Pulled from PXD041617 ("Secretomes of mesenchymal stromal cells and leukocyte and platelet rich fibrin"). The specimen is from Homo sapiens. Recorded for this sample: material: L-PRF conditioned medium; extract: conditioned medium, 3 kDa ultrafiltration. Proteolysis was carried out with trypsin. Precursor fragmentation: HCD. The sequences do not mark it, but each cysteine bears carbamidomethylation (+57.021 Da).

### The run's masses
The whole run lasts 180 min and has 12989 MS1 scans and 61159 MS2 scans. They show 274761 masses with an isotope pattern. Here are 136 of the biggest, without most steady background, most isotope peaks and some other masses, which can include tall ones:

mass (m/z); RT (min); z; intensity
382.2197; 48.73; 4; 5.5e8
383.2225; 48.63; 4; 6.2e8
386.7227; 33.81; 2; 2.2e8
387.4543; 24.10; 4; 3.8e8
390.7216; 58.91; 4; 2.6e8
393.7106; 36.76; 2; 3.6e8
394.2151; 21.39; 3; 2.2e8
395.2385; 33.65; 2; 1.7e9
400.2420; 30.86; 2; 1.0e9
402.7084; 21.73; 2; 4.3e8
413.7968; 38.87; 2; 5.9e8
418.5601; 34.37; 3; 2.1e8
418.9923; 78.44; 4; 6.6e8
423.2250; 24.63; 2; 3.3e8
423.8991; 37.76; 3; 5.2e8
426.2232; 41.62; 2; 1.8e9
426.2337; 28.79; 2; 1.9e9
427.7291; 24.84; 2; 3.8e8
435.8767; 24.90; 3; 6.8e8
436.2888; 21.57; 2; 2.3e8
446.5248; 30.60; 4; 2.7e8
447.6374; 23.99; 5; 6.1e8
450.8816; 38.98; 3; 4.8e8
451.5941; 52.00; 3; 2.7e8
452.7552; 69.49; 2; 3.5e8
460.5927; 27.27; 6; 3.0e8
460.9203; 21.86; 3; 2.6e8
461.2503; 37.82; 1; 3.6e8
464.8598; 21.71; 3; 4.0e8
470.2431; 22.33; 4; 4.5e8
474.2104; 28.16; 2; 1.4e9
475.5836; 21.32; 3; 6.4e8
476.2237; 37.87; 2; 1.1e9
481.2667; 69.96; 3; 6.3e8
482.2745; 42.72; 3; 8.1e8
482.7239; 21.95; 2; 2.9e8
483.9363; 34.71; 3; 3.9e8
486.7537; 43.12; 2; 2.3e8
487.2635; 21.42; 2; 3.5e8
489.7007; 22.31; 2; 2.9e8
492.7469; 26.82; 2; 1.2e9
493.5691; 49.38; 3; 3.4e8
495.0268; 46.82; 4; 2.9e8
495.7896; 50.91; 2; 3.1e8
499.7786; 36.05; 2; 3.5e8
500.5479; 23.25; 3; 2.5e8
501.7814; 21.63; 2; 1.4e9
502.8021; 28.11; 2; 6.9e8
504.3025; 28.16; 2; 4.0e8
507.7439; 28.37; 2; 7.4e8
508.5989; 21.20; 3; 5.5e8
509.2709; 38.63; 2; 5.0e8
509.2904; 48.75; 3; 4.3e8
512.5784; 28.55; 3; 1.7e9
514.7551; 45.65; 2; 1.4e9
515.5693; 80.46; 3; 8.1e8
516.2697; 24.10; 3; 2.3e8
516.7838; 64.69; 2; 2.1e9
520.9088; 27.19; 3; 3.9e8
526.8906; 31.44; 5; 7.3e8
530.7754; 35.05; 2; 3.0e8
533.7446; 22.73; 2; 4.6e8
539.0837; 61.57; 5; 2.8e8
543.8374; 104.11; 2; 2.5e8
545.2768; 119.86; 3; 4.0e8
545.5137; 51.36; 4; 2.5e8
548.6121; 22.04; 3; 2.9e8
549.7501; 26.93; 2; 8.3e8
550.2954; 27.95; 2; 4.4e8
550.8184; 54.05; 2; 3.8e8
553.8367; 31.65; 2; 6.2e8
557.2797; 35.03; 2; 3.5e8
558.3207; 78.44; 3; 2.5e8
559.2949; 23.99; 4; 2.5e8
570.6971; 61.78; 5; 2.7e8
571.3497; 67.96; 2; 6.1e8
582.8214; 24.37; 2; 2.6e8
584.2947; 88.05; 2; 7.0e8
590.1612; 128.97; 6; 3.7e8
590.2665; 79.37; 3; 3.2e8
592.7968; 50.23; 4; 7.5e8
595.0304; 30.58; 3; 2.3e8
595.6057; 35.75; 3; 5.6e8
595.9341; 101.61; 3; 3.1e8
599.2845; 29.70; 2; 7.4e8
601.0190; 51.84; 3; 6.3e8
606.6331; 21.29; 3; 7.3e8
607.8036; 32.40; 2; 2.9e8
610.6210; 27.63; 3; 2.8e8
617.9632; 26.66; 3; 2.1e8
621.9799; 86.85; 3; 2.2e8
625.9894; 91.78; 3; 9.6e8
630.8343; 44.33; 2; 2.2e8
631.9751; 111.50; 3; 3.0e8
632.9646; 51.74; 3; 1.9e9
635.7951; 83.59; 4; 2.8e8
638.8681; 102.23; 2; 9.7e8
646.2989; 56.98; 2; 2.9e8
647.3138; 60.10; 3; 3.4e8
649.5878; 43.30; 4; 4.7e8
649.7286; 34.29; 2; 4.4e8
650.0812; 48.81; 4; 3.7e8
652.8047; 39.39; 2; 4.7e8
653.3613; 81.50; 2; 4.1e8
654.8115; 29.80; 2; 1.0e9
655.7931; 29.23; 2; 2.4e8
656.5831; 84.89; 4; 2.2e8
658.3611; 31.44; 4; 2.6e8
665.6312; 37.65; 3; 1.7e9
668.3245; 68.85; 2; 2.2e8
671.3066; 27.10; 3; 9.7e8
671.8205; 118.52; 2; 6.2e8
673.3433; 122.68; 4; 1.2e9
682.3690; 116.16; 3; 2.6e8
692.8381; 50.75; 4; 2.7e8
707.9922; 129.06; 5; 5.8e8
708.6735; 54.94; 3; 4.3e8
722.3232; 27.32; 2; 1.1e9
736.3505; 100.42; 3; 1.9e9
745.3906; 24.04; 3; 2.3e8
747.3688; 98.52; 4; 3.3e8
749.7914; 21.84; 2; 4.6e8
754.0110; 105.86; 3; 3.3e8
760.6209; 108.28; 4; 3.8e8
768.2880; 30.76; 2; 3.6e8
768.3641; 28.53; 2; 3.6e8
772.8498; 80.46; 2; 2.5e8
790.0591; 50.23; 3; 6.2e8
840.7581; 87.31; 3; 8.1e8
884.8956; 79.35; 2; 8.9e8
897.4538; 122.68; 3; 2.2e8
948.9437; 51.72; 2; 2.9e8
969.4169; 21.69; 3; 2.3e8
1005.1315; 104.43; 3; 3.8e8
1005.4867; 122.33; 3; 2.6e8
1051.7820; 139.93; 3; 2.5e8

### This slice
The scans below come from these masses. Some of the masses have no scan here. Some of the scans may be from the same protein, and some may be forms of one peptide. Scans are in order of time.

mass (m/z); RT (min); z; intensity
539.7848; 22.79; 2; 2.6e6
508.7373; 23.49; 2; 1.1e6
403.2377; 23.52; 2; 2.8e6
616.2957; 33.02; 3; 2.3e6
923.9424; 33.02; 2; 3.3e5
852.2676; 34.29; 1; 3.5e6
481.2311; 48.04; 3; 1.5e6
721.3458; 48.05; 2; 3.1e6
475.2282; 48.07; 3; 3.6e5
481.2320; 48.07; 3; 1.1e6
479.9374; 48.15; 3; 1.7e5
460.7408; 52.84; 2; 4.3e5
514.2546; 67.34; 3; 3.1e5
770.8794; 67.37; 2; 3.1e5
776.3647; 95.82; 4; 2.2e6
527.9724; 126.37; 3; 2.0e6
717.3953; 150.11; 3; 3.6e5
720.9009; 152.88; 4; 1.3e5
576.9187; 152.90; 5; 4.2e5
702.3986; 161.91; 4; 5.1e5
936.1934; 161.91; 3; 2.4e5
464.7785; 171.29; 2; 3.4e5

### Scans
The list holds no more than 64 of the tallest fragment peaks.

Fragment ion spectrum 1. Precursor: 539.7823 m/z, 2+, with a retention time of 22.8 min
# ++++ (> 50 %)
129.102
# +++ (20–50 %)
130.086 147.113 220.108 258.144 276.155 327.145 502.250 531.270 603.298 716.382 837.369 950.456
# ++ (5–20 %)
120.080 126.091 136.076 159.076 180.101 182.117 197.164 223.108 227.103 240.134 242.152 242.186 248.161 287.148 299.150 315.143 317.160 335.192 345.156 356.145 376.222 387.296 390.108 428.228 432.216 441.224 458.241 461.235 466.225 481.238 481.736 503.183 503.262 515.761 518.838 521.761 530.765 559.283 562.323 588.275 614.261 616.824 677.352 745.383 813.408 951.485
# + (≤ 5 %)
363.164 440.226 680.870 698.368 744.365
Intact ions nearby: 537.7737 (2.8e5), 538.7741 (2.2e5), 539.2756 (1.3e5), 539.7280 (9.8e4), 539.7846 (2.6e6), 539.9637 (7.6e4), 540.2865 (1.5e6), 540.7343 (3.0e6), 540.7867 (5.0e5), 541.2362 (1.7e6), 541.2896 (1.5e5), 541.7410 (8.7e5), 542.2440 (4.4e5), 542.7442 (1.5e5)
Likeliest peptide: KLCDNLSTK (0.99)
Fragment ions: y1-H2O (129.102); y1-NH3 (130.086); y1 (147.113); b2 (242.186); y2 (248.161); y3 (335.192); CDN internal (390.108); prec-NH3(2+) (531.270); y5 (562.323); b5-NH3 (614.261); y6 (677.352); b6 (744.365); b7-H2O (813.408); y7 (837.369); y8 (950.456)

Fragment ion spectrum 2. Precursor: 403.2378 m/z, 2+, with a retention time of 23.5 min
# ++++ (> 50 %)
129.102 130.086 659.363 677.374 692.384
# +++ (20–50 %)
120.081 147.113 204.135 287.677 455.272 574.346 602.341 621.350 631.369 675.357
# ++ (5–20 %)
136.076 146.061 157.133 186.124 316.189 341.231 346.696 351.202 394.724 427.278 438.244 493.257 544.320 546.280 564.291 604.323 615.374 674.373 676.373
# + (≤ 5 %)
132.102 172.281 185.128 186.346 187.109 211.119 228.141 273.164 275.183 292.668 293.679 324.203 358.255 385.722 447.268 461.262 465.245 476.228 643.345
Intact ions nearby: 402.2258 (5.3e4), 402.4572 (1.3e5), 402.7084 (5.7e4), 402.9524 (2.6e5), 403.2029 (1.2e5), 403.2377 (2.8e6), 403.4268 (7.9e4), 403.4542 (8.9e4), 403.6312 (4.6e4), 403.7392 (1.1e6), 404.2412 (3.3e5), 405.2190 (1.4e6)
Likeliest peptide: LARNFGK (0.99)
Fragment ions: Imm-F (120.081); y1-H2O (129.102); y1-NH3 (130.086); y1 (147.113); a2 (157.133); b2 (185.128); y2-H2O (186.124); y2-NH3 (187.109); y2 (204.135); b4(2+) (228.141); b5-H2O(2+) (292.668); b3-NH3 (324.203); b3 (341.231); y6(2+) (346.696); y3 (351.202); prec-NH3(2+) (394.724); a4 (427.278); b4-NH3 (438.244); b4 (455.272); y4 (465.245); a5 (574.346); b5 (602.341); y5-NH3 (604.323); y5 (621.350); a6 (631.369); b6 (659.363); y6-NH3 (675.357); y6 (692.384)

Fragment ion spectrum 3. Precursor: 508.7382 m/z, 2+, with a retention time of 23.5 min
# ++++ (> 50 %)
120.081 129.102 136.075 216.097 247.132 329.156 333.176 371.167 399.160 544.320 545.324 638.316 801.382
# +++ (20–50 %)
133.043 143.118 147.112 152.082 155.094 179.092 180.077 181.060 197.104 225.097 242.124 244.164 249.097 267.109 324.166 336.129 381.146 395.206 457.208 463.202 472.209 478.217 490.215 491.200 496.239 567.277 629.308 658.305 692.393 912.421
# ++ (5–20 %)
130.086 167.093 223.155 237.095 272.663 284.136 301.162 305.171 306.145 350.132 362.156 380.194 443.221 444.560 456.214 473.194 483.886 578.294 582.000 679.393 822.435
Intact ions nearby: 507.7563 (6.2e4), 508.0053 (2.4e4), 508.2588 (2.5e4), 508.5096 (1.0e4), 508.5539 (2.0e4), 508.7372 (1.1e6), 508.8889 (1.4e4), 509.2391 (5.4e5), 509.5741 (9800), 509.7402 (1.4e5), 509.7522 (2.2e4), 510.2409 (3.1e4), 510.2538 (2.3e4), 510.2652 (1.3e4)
Likeliest peptide: SQYAAYGEK (0.99)
Fragment ions: y1-H2O (129.102); y1-NH3 (130.086); Imm-Y (136.075); y1 (147.112); b2 (216.097); YAA internal (306.145); y3 (333.176); YGE internal (350.132); y8-H2O(2+) (456.214); y4 (496.239); y5 (567.277); y6 (638.316); y7 (801.382)

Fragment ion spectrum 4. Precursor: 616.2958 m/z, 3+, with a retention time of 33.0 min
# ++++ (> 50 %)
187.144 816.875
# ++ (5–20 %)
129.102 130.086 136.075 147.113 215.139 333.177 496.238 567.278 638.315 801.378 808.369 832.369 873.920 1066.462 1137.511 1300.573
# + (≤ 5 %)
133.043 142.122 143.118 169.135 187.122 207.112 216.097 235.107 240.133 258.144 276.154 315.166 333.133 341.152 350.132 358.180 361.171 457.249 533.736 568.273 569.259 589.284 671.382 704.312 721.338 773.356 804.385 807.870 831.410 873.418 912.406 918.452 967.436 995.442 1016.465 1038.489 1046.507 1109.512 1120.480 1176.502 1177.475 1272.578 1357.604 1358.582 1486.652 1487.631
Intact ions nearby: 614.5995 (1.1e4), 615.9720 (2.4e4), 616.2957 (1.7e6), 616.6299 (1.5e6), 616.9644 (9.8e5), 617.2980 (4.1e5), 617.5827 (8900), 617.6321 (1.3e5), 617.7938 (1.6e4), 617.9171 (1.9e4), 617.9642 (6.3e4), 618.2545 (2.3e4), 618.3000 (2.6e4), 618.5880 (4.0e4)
Relative to scan 3, this peptide measures about 830.40 Da heavier. Recurring here: that scan's y1, y3, y4, y5, y6 and y7. Shifted by that mass: scan 3's b2 to 1046.507 (b9 here).
Likeliest peptide: TLSNRVCSQYAAYGEK (0.99)
Fragment ions: y1-H2O (129.102); y1-NH3 (130.086); Imm-C(cam) (133.043); Imm-Y (136.075); y1 (147.113); a2 (187.144); YA-CO internal (207.112); b2 (215.139); SQ internal (216.097); YA internal (235.107); y2-H2O (258.144); y2 (276.154); y3-H2O (315.166); y3 (333.177); YGE internal (350.132); SNR internal (358.180); SNRV internal (457.249); y4 (496.238); y5 (567.278); y6 (638.315); b6 (671.382); y13(2+) (773.356); y7 (801.378); y14-H2O(2+) (807.870); y14-NH3(2+) (808.369); y14(2+) (816.875); b7 (831.410); y15(2+) (873.418); y15(2+) M+1 (873.920); y8-NH3 (912.406); b8 (918.452); y9 (1016.465); b9 (1046.507); y10 (1176.502)

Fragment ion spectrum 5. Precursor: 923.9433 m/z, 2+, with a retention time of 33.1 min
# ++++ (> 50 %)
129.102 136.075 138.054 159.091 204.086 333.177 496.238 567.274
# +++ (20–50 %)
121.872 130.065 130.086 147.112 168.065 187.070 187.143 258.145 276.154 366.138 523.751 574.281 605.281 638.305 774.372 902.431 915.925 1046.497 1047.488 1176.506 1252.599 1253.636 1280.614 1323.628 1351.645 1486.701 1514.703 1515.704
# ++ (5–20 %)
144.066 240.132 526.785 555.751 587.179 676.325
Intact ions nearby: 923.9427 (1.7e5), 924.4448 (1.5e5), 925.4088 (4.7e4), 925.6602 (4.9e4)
The same neutral mass as scan 4, at another charge and at about the same time. The peaks in common include that scan's b9, y1, y2, y3, y4, y5, y6 and y10.
Likeliest peptide: TLSNRVCSQYAAYGEK (0.99)
Fragment ions: y1-H2O (129.102); y1-NH3 (130.086); Imm-Y (136.075); y1 (147.112); GE internal (187.070); a2 (187.143); y2-H2O (258.145); y2 (276.154); y3 (333.177); y4 (496.238); b9(2+) (523.751); y5 (567.274); b10(2+) (605.281); y6 (638.305); b12(2+) (676.325); b9 (1046.497); y10 (1176.506); a11 (1252.599); b11 (1280.614); b12 (1351.645); a13 (1486.701); b13 (1514.703); b13 M+1 (1515.704)

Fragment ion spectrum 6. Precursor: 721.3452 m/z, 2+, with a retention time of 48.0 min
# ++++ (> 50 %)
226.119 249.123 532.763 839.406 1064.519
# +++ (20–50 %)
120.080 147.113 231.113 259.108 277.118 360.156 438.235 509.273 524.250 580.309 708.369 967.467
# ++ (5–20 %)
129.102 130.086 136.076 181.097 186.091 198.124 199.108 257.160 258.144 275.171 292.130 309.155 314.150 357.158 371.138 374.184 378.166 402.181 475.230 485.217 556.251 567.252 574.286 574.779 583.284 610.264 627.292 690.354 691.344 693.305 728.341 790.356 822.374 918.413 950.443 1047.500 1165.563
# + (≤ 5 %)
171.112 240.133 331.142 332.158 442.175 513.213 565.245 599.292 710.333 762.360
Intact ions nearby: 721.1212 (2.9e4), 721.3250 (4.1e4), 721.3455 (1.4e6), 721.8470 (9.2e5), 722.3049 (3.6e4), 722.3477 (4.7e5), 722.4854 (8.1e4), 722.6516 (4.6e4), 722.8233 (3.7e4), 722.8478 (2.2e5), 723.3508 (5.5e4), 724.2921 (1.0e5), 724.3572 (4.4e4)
Likeliest peptide: EFTPQMQAAYQK (0.99)
Fragment ions: Imm-F (120.080); y1-H2O (129.102); y1-NH3 (130.086); Imm-Y (136.076); y1 (147.113); TP-CO internal (171.112); TP-H2O internal (181.097); PQ-CO internal (198.124); TP internal (199.108); PQ internal (226.119); a2 (249.123); y2-H2O (257.160); y2-NH3 (258.144); b2-H2O (259.108); y2 (275.171); b2 (277.118); YQ internal (292.130); MQA internal (331.142); PQM internal (357.158); b3-H2O (360.156); b3 (378.166); MQAA internal (402.181); y3 (438.235); PQMQ internal (485.217); y4 (509.273); y9-NH3(2+) (524.250); y9(2+) (532.763); PQMQA internal (556.251); y10-H2O(2+) (574.286); y10-NH3(2+) (574.779); y5 (580.309); y10(2+) (583.284); PQMQAA internal (627.292); y6-NH3 (691.344); y6 (708.369); y7-NH3 (822.374); y7 (839.406); y8-NH3 (950.443); y8 (967.467); y9-NH3 (1047.500); y9 (1064.519); y10 (1165.563)

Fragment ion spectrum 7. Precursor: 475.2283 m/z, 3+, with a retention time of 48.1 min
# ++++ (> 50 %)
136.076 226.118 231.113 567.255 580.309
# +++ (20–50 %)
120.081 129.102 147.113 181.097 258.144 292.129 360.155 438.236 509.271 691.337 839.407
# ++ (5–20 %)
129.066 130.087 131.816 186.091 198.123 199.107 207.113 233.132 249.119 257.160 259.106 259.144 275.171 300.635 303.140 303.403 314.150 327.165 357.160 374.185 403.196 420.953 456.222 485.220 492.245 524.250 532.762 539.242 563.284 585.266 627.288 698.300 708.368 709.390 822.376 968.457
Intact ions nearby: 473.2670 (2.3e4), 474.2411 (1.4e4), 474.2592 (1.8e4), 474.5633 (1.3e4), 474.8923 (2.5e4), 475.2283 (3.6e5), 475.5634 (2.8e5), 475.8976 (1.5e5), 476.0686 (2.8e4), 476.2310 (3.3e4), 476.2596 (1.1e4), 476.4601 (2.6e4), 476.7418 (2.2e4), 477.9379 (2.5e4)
Compared with scan 6, this peptide measures about 18.01 Da lighter. Recurring here: scan 6's y1, y2, y3, y4, y5, y6, y7 and y9(2+). Shifted by that mass: that scan's b2 to 259.106, b3 to 360.155.
Likeliest peptide: (pyro)-EFTPQMQAAYQK (0.75)
Fragment ions: Imm-F (120.081); y1-H2O (129.102); y1-NH3 (130.087); Imm-Y (136.076); y1 (147.113); TP-H2O internal (181.097); PQ-CO internal (198.123); TP internal (199.107); PQ internal (226.118); a2 (231.113); y2-H2O (257.160); y2-NH3 (258.144); b2 (259.106); y2 (275.171); YQ internal (292.129); TPQ internal (327.165); PQM internal (357.160); b3 (360.155); y3 (438.236); PQMQ internal (485.220); y4-NH3 (492.245); y4 (509.271); y9-NH3(2+) (524.250); y9(2+) (532.762); y5-NH3 (563.284); b5-H2O (567.255); y5 (580.309); b5 (585.266); PQMQAA internal (627.288); y6-NH3 (691.337); b6-H2O (698.300); y6 (708.368); y7-NH3 (822.376); y7 (839.407)

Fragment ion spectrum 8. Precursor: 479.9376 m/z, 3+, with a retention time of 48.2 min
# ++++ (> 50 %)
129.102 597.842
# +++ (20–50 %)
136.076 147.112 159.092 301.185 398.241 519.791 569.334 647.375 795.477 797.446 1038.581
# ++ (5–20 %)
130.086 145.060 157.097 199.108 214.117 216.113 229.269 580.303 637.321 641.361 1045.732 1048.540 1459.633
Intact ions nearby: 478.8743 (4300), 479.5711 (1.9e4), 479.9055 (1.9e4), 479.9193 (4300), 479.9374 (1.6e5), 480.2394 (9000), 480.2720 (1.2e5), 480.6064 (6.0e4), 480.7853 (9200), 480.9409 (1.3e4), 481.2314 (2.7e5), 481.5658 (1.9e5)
Likeliest peptide: SGVGVGWIRQPPGK (0.99)
Fragment ions: y1-H2O (129.102); y1-NH3 (130.086); b2 (145.060); y1 (147.112); GV internal (157.097); Imm-W (159.092); GVG internal (214.117); y3 (301.185); y4 (398.241); y9(2+) (519.791); y10(2+) (569.334); y11(2+) (597.842); y12(2+) (647.375); y7 (795.477); y9 (1038.581)

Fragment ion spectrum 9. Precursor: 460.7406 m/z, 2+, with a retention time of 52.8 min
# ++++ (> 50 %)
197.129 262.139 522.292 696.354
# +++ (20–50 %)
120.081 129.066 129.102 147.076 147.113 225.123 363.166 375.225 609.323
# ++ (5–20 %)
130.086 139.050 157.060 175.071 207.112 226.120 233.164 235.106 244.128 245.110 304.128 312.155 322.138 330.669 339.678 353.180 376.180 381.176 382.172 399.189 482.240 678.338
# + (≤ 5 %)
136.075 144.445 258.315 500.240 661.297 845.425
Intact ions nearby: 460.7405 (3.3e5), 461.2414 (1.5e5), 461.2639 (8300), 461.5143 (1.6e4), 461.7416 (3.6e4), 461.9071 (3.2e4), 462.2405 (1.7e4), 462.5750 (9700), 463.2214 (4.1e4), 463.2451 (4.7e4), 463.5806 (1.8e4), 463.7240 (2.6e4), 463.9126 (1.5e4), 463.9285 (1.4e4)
Likeliest peptide: (pyro)-ELSSFIDK (0.75)
Fragment ions: Imm-F (120.081); y1-H2O (129.102); y1-NH3 (130.086); SS-CO internal (147.076); y1 (147.113); SS-H2O internal (157.060); SS internal (175.071); a2 (197.129); b2-H2O (207.112); b2 (225.123); SF internal (235.106); y2-H2O (244.128); y2-NH3 (245.110); y2 (262.139); SSF-H2O internal (304.128); b3 (312.155); SSF internal (322.138); y6-H2O(2+) (339.678); y3 (375.225); b4-H2O (381.176); b4 (399.189); y4 (522.292); y5 (609.323); y6 (696.354)

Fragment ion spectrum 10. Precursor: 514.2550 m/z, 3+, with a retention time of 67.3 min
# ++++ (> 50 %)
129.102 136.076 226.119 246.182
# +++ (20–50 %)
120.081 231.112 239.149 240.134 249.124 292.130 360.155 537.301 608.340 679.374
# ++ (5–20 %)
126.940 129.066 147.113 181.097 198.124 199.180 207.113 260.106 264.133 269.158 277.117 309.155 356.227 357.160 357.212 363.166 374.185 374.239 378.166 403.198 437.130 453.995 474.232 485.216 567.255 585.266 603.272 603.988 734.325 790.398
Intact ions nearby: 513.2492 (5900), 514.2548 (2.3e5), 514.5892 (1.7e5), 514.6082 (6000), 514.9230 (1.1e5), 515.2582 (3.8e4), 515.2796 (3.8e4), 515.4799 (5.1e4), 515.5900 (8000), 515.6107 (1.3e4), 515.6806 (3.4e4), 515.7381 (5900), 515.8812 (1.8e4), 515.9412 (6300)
Against scan 6, this peptide measures about 99.07 Da heavier. Shared peaks include scan 6's b2 and b3. Shifted by that mass: that scan's y1 to 246.182 (y2 here), y2 to 374.239 (y3 here), y3 to 537.301 (y4 here), y4 to 608.340 (y5 here), y5 to 679.374 (y6 here).
Likeliest peptide: EFTPQMQAAYQKV (0.99)
Fragment ions: Imm-F (120.081); Imm-Y (136.076); PQ-CO internal (198.124); PQ internal (226.119); y2 (246.182); a2 (249.124); QM internal (260.106); YQ-CO internal (264.133); y4(2+) (269.158); b2 (277.117); YQ internal (292.130); y3-H2O (356.227); PQM internal (357.160); y3-NH3 (357.212); b3-H2O (360.155); AYQ internal (363.166); y3 (374.239); b3 (378.166); FTPQ internal (474.232); PQMQ internal (485.216); y4 (537.301); b5-H2O (585.266); b5 (603.272); y5 (608.340); y6 (679.374); b6 (734.325); y7-NH3 (790.398)

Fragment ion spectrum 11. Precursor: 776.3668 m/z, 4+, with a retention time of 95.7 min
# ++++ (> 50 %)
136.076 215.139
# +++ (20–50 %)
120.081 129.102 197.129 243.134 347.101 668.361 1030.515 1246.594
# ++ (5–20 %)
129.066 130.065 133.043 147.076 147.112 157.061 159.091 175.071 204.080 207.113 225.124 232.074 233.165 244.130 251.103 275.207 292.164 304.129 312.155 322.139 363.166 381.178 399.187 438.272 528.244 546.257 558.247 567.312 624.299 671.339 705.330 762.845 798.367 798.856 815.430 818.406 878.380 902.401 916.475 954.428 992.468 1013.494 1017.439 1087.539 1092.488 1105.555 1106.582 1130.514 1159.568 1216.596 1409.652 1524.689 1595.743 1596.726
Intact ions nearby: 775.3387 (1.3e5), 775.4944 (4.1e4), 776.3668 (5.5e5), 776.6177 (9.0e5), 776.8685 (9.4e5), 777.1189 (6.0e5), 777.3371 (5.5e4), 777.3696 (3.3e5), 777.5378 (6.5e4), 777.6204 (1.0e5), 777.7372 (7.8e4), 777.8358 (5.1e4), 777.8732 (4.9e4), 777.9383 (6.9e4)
Likeliest peptide: ELSSFIDKGQELCADYSENTFTEYKK (0.99)
Fragment ions: Imm-F (120.081); y1-H2O (129.102); Imm-C(cam) (133.043); Imm-Y (136.076); SS-CO internal (147.076); y1 (147.112); SS-H2O internal (157.061); SS internal (175.071); CA-CO internal (204.080); a2 (215.139); b2-H2O (225.124); CA internal (232.074); b2 (243.134); DK internal (244.130); YS internal (251.103); y2 (275.207); YK internal (292.164); SSF-H2O internal (304.129); b3-H2O (312.155); SSF internal (322.139); CAD internal (347.101); NTF internal (363.166); b4-H2O (399.187); y3 (438.272); b5-H2O (546.257); y4 (567.312); y5 (668.361); y11(2+) (705.330); y12(2+) (762.845); y13(2+) (798.367); y6 (815.430); y14(2+) (878.380); y7 (916.475); y8-NH3 (1013.494); y8 (1030.515); b10-H2O (1087.539); b10 (1105.555); y9 (1159.568); b11-H2O (1216.596); y10 (1246.594); y11 (1409.652); y12 (1524.689); y13 (1595.743)

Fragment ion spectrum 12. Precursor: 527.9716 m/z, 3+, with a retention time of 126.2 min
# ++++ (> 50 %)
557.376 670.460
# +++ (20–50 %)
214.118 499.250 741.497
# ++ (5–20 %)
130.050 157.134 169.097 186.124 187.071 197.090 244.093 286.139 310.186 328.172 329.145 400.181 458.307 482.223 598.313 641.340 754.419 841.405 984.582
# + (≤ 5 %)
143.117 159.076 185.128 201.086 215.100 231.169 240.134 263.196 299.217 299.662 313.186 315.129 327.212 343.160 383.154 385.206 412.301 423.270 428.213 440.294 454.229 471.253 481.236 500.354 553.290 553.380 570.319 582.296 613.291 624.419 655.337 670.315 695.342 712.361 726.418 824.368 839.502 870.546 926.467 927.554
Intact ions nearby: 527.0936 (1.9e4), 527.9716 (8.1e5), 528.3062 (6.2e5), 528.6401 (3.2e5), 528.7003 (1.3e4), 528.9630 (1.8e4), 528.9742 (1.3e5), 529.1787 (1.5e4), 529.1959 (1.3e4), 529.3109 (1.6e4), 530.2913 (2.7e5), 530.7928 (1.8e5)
Likeliest peptide: VNVDAVGGEALGRLLV (0.99)
Fragment ions: AL-CO internal (157.134); DA-CO internal (159.076); AL internal (185.128); a2 (186.124); DA internal (187.071); b2-NH3 (197.090); EA internal (201.086); b2 (214.118); VD internal (215.100); y2 (231.169); GGE internal (244.093); VDA internal (286.139); b3 (313.186); GGEA internal (315.129); LGR internal (327.212); NVD internal (329.145); DAVG internal (343.160); VDAV internal (385.206); NVDA internal (400.181); b4 (428.213); LGRL internal (440.294); a5 (471.253); b5-H2O (481.236); b5-NH3 (482.223); b5 (499.250); y4 (500.354); y5 (557.376); a6 (570.319); b6 (598.313); b7 (655.337); y6 (670.460); b8 (712.361); y7 (741.497); b9-NH3 (824.368); b9 (841.405); y8 (870.546); y9 (927.554); y10 (984.582)

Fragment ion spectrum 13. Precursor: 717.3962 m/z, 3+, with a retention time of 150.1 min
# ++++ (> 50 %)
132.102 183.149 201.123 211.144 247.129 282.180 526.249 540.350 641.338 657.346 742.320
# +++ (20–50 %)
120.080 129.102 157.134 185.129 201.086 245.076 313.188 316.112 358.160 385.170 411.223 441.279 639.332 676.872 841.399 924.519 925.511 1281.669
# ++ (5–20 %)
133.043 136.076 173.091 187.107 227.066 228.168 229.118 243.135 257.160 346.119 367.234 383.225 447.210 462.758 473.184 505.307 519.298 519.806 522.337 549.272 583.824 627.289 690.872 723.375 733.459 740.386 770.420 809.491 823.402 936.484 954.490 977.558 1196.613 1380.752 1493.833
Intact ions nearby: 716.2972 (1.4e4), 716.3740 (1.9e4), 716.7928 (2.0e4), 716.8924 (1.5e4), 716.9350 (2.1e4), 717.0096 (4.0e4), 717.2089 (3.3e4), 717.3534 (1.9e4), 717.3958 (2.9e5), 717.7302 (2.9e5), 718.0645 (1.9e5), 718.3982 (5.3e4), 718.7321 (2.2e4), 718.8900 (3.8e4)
Likeliest peptide: LAQKVPTADLEDVLPLAEDI (0.90)
Fragment ions: y1 (132.102); a2 (157.134); TA internal (173.091); LP-CO internal (183.149); b2 (185.129); AE internal (201.086); LP internal (211.144); ED-H2O internal (227.066); KV internal (228.168); y2-H2O (229.118); LE internal (243.135); ED internal (245.076); y2 (247.129); QK internal (257.160); PLA internal (282.180); b3 (313.188); AED internal (316.112); y3-H2O (358.160); PTAD internal (385.170); PLAE internal (411.223); b4 (441.279); y4 (447.210); b9(2+) (462.758); b10(2+) (519.298); b5-H2O (522.337); PLAED internal (526.249); b5 (540.350); b11(2+) (583.824); y6-H2O (639.332); b12(2+) (641.338); y6 (657.346); b13(2+) (690.872); y7 (770.420); b8 (809.491); b9 (924.519); b12 (1281.669); b13 (1380.752); b14 (1493.833)

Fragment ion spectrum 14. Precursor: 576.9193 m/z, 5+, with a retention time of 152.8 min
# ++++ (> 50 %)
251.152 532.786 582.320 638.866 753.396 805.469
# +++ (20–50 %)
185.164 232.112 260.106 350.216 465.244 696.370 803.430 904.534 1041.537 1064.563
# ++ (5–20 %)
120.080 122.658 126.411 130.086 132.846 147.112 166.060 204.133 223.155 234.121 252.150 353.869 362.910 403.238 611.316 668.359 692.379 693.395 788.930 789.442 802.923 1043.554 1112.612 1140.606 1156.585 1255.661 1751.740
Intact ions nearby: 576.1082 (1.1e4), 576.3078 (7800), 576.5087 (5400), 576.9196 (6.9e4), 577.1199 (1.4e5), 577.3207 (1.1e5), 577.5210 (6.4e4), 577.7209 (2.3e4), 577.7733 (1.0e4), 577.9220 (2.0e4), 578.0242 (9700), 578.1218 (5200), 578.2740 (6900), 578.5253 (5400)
Against scan 2, the neutral mass is about 2075.10 Da heavier. Recurring here: that scan's y1, y2 and y6.
Likeliest peptide: LHVDPENFRLLGNVLVCVLARNFGK (0.98)
Fragment ions: Imm-F (120.080); y1-NH3 (130.086); y1 (147.112); y2 (204.133); a2 (223.155); VC-CO internal (232.112); b2 (251.152); VC internal (260.106); b3 (350.216); y7(2+) (403.238); b4 (465.244); y9(2+) (532.786); y10(2+) (582.320); b10(2+) (611.316); y11(2+) (638.866); y6 (692.379); b12(2+) (696.370); b13(2+) (753.396); b14(2+) (802.923); b14(2+) M+1 (803.430); y7 (805.469); y8 (904.534); y9 (1064.563)

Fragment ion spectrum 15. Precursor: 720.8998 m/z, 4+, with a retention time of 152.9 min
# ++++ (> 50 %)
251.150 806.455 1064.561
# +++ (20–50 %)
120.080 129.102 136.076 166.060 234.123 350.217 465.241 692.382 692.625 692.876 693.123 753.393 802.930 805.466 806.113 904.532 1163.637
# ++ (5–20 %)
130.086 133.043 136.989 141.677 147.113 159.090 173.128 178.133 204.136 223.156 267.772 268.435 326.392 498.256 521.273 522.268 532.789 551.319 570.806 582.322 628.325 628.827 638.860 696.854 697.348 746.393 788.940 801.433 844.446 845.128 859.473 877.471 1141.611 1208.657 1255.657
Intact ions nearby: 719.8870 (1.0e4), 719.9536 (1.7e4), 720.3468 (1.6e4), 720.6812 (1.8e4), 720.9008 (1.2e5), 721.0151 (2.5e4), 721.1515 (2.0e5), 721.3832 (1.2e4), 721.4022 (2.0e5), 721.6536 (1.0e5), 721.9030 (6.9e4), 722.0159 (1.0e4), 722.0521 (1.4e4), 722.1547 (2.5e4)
Same neutral mass as scan 14, at another charge and at about the same time. Shared peaks include that scan's y2, y6, y7, y8, y9, y9(2+), y10(2+) and y11(2+).
Likeliest peptide: LHVDPENFRLLGNVLVCVLARNFGK (0.99)
Fragment ions: Imm-F (120.080); y1-H2O (129.102); y1-NH3 (130.086); Imm-C(cam) (133.043); y1 (147.113); y2 (204.136); a2 (223.156); b2 (251.150); b3 (350.217); b4 (465.241); y9(2+) (532.789); y10(2+) (582.322); y11(2+) (638.860); y6 (692.382); y24(4+) (692.625); y24(4+) M+1 (692.876); y24(4+) M+2 (693.123); b13(2+) (753.393); b14(2+) (802.930); y7 (805.466); b21(3+) (806.113); b21(3+) M+1 (806.455); y22(3+) (844.446); b15(2+) (859.473); y23(3+) (877.471); y8 (904.532); y9 (1064.561); y10 (1163.637); b21(2+) (1208.657)

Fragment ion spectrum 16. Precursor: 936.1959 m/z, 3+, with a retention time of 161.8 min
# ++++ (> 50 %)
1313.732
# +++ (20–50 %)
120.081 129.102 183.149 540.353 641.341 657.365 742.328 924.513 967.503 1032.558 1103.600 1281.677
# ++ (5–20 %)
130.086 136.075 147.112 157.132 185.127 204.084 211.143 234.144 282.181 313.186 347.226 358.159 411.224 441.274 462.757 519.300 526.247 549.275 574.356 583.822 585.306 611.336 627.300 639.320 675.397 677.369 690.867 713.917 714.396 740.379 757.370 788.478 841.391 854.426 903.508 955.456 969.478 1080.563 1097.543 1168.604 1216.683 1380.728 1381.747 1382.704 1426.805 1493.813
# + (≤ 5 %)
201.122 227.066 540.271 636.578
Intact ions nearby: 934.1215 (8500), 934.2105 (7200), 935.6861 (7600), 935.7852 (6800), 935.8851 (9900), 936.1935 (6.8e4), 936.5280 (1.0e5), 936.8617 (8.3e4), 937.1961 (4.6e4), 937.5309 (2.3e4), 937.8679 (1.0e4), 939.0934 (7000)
Relative to scan 13, this peptide measures about 656.40 Da heavier. The peaks in common include scan 13's b9(2+), b10(2+), b11(2+), b12, b12(2+), b13, b13(2+) and b14. Moved by the same mass: that scan's y2 to 903.508 (y8 here), y4 to 1103.600 (y10 here), y6 to 1313.732 (y12 here), y7 to 1426.805 (y13 here).
Likeliest peptide: LAQKVPTADLEDVLPLAEDITNILSK (0.90)
Fragment ions: y1-H2O (129.102); y1-NH3 (130.086); y1 (147.112); a2 (157.132); LP-CO internal (183.149); b2 (185.127); LS internal (201.122); LP internal (211.143); y2 (234.144); PLA internal (282.181); b3 (313.186); y3 (347.226); DLE internal (358.159); PLAE internal (411.224); b4 (441.274); b9(2+) (462.757); b10(2+) (519.300); PLAED internal (526.247); b5 (540.353); y5 (574.356); b11(2+) (583.822); PTADLE internal (627.300); b12(2+) (641.341); y12(2+) (657.365); y6 (675.397); b13(2+) (690.867); y13(2+) (713.917); y7 (788.478); y8 (903.508); b9 (924.513); y9 (1032.558); y10 (1103.600); y11 (1216.683); b12 (1281.677); y12 (1313.732); b13 (1380.728); y13 (1426.805); b14 (1493.813)

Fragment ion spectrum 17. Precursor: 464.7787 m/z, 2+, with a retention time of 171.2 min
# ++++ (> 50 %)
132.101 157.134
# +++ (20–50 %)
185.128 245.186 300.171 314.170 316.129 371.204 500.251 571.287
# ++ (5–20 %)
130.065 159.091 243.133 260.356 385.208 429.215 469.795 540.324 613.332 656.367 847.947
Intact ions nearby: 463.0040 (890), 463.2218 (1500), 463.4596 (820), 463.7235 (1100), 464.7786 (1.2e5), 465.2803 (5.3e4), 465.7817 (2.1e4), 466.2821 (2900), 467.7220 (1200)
Likeliest peptide: ALEWLALI (0.99)
Fragment ions: y1 (132.101); a2 (157.134); Imm-W (159.091); b2 (185.128); LE internal (243.133); y2 (245.186); WL internal (300.171); b3 (314.170); EW internal (316.129); LEW internal (429.215); b4 (500.251); b5 (613.332)

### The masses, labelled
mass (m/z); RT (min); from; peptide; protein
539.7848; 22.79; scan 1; KLCDNLSTK; GC
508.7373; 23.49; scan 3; SQYAAYGEK; GC
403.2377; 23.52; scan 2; LARNFGK; HBD (or a close relative)
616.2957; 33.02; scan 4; TLSNRVCSQYAAYGEK; GC
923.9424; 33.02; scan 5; TLSNRVCSQYAAYGEK; GC
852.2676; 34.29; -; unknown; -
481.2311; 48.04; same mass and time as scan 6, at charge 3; EFTPQMQAAYQK; HBD (or a close relative)
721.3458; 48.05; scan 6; EFTPQMQAAYQK; HBD (or a close relative)
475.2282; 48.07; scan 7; (pyro)-EFTPQMQAAYQK (uncertain); HBD (or a close relative), if the peptide is right
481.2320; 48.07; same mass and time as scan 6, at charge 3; EFTPQMQAAYQK; HBD (or a close relative)
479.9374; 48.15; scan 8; SGVGVGWIRQPPGK; IGHV2-5
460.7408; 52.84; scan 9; (pyro)-ELSSFIDK (uncertain); GC, if the peptide is right
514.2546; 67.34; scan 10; EFTPQMQAAYQKV; HBD (or a close relative)
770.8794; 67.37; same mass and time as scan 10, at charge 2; EFTPQMQAAYQKV; HBD (or a close relative)
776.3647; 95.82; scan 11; ELSSFIDKGQELCADYSENTFTEYKK; GC
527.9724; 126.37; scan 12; VNVDAVGGEALGRLLV; HBD (or a close relative)
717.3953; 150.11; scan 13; LAQKVPTADLEDVLPLAEDI; GC
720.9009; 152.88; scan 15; LHVDPENFRLLGNVLVCVLARNFGK; HBD (or a close relative)
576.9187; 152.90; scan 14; LHVDPENFRLLGNVLVCVLARNFGK; HBD (or a close relative)
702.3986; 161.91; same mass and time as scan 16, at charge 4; LAQKVPTADLEDVLPLAEDITNILSK; GC
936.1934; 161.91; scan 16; LAQKVPTADLEDVLPLAEDITNILSK; GC
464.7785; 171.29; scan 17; ALEWLALI; IGHV2-5 (or a close relative)

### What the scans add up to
- Scans 1, 3, 4, 5, 11, 13 and 16: 6 peptides of Vitamin D-binding protein (GC, P02774). These scans cover residues 214-229, 239-264, 284-292 and 395-420 of its 474 residues. Scan 9 may belong here too.
- Scans 2, 6, 10, 12, 14 and 15: 5 peptides of Hemoglobin subunit delta (HBD, P02042). These scans cover residues 19-34 and 97-134 of its 147 residues. Scan 7 may belong here too.
- Scans 8 and 17: 2 peptides of Immunoglobulin heavy variable 2-5 (IGHV2-5, P01817). These scans cover residues 51-72 of its 119 residues. 1 of the peptides could also come from a close relative.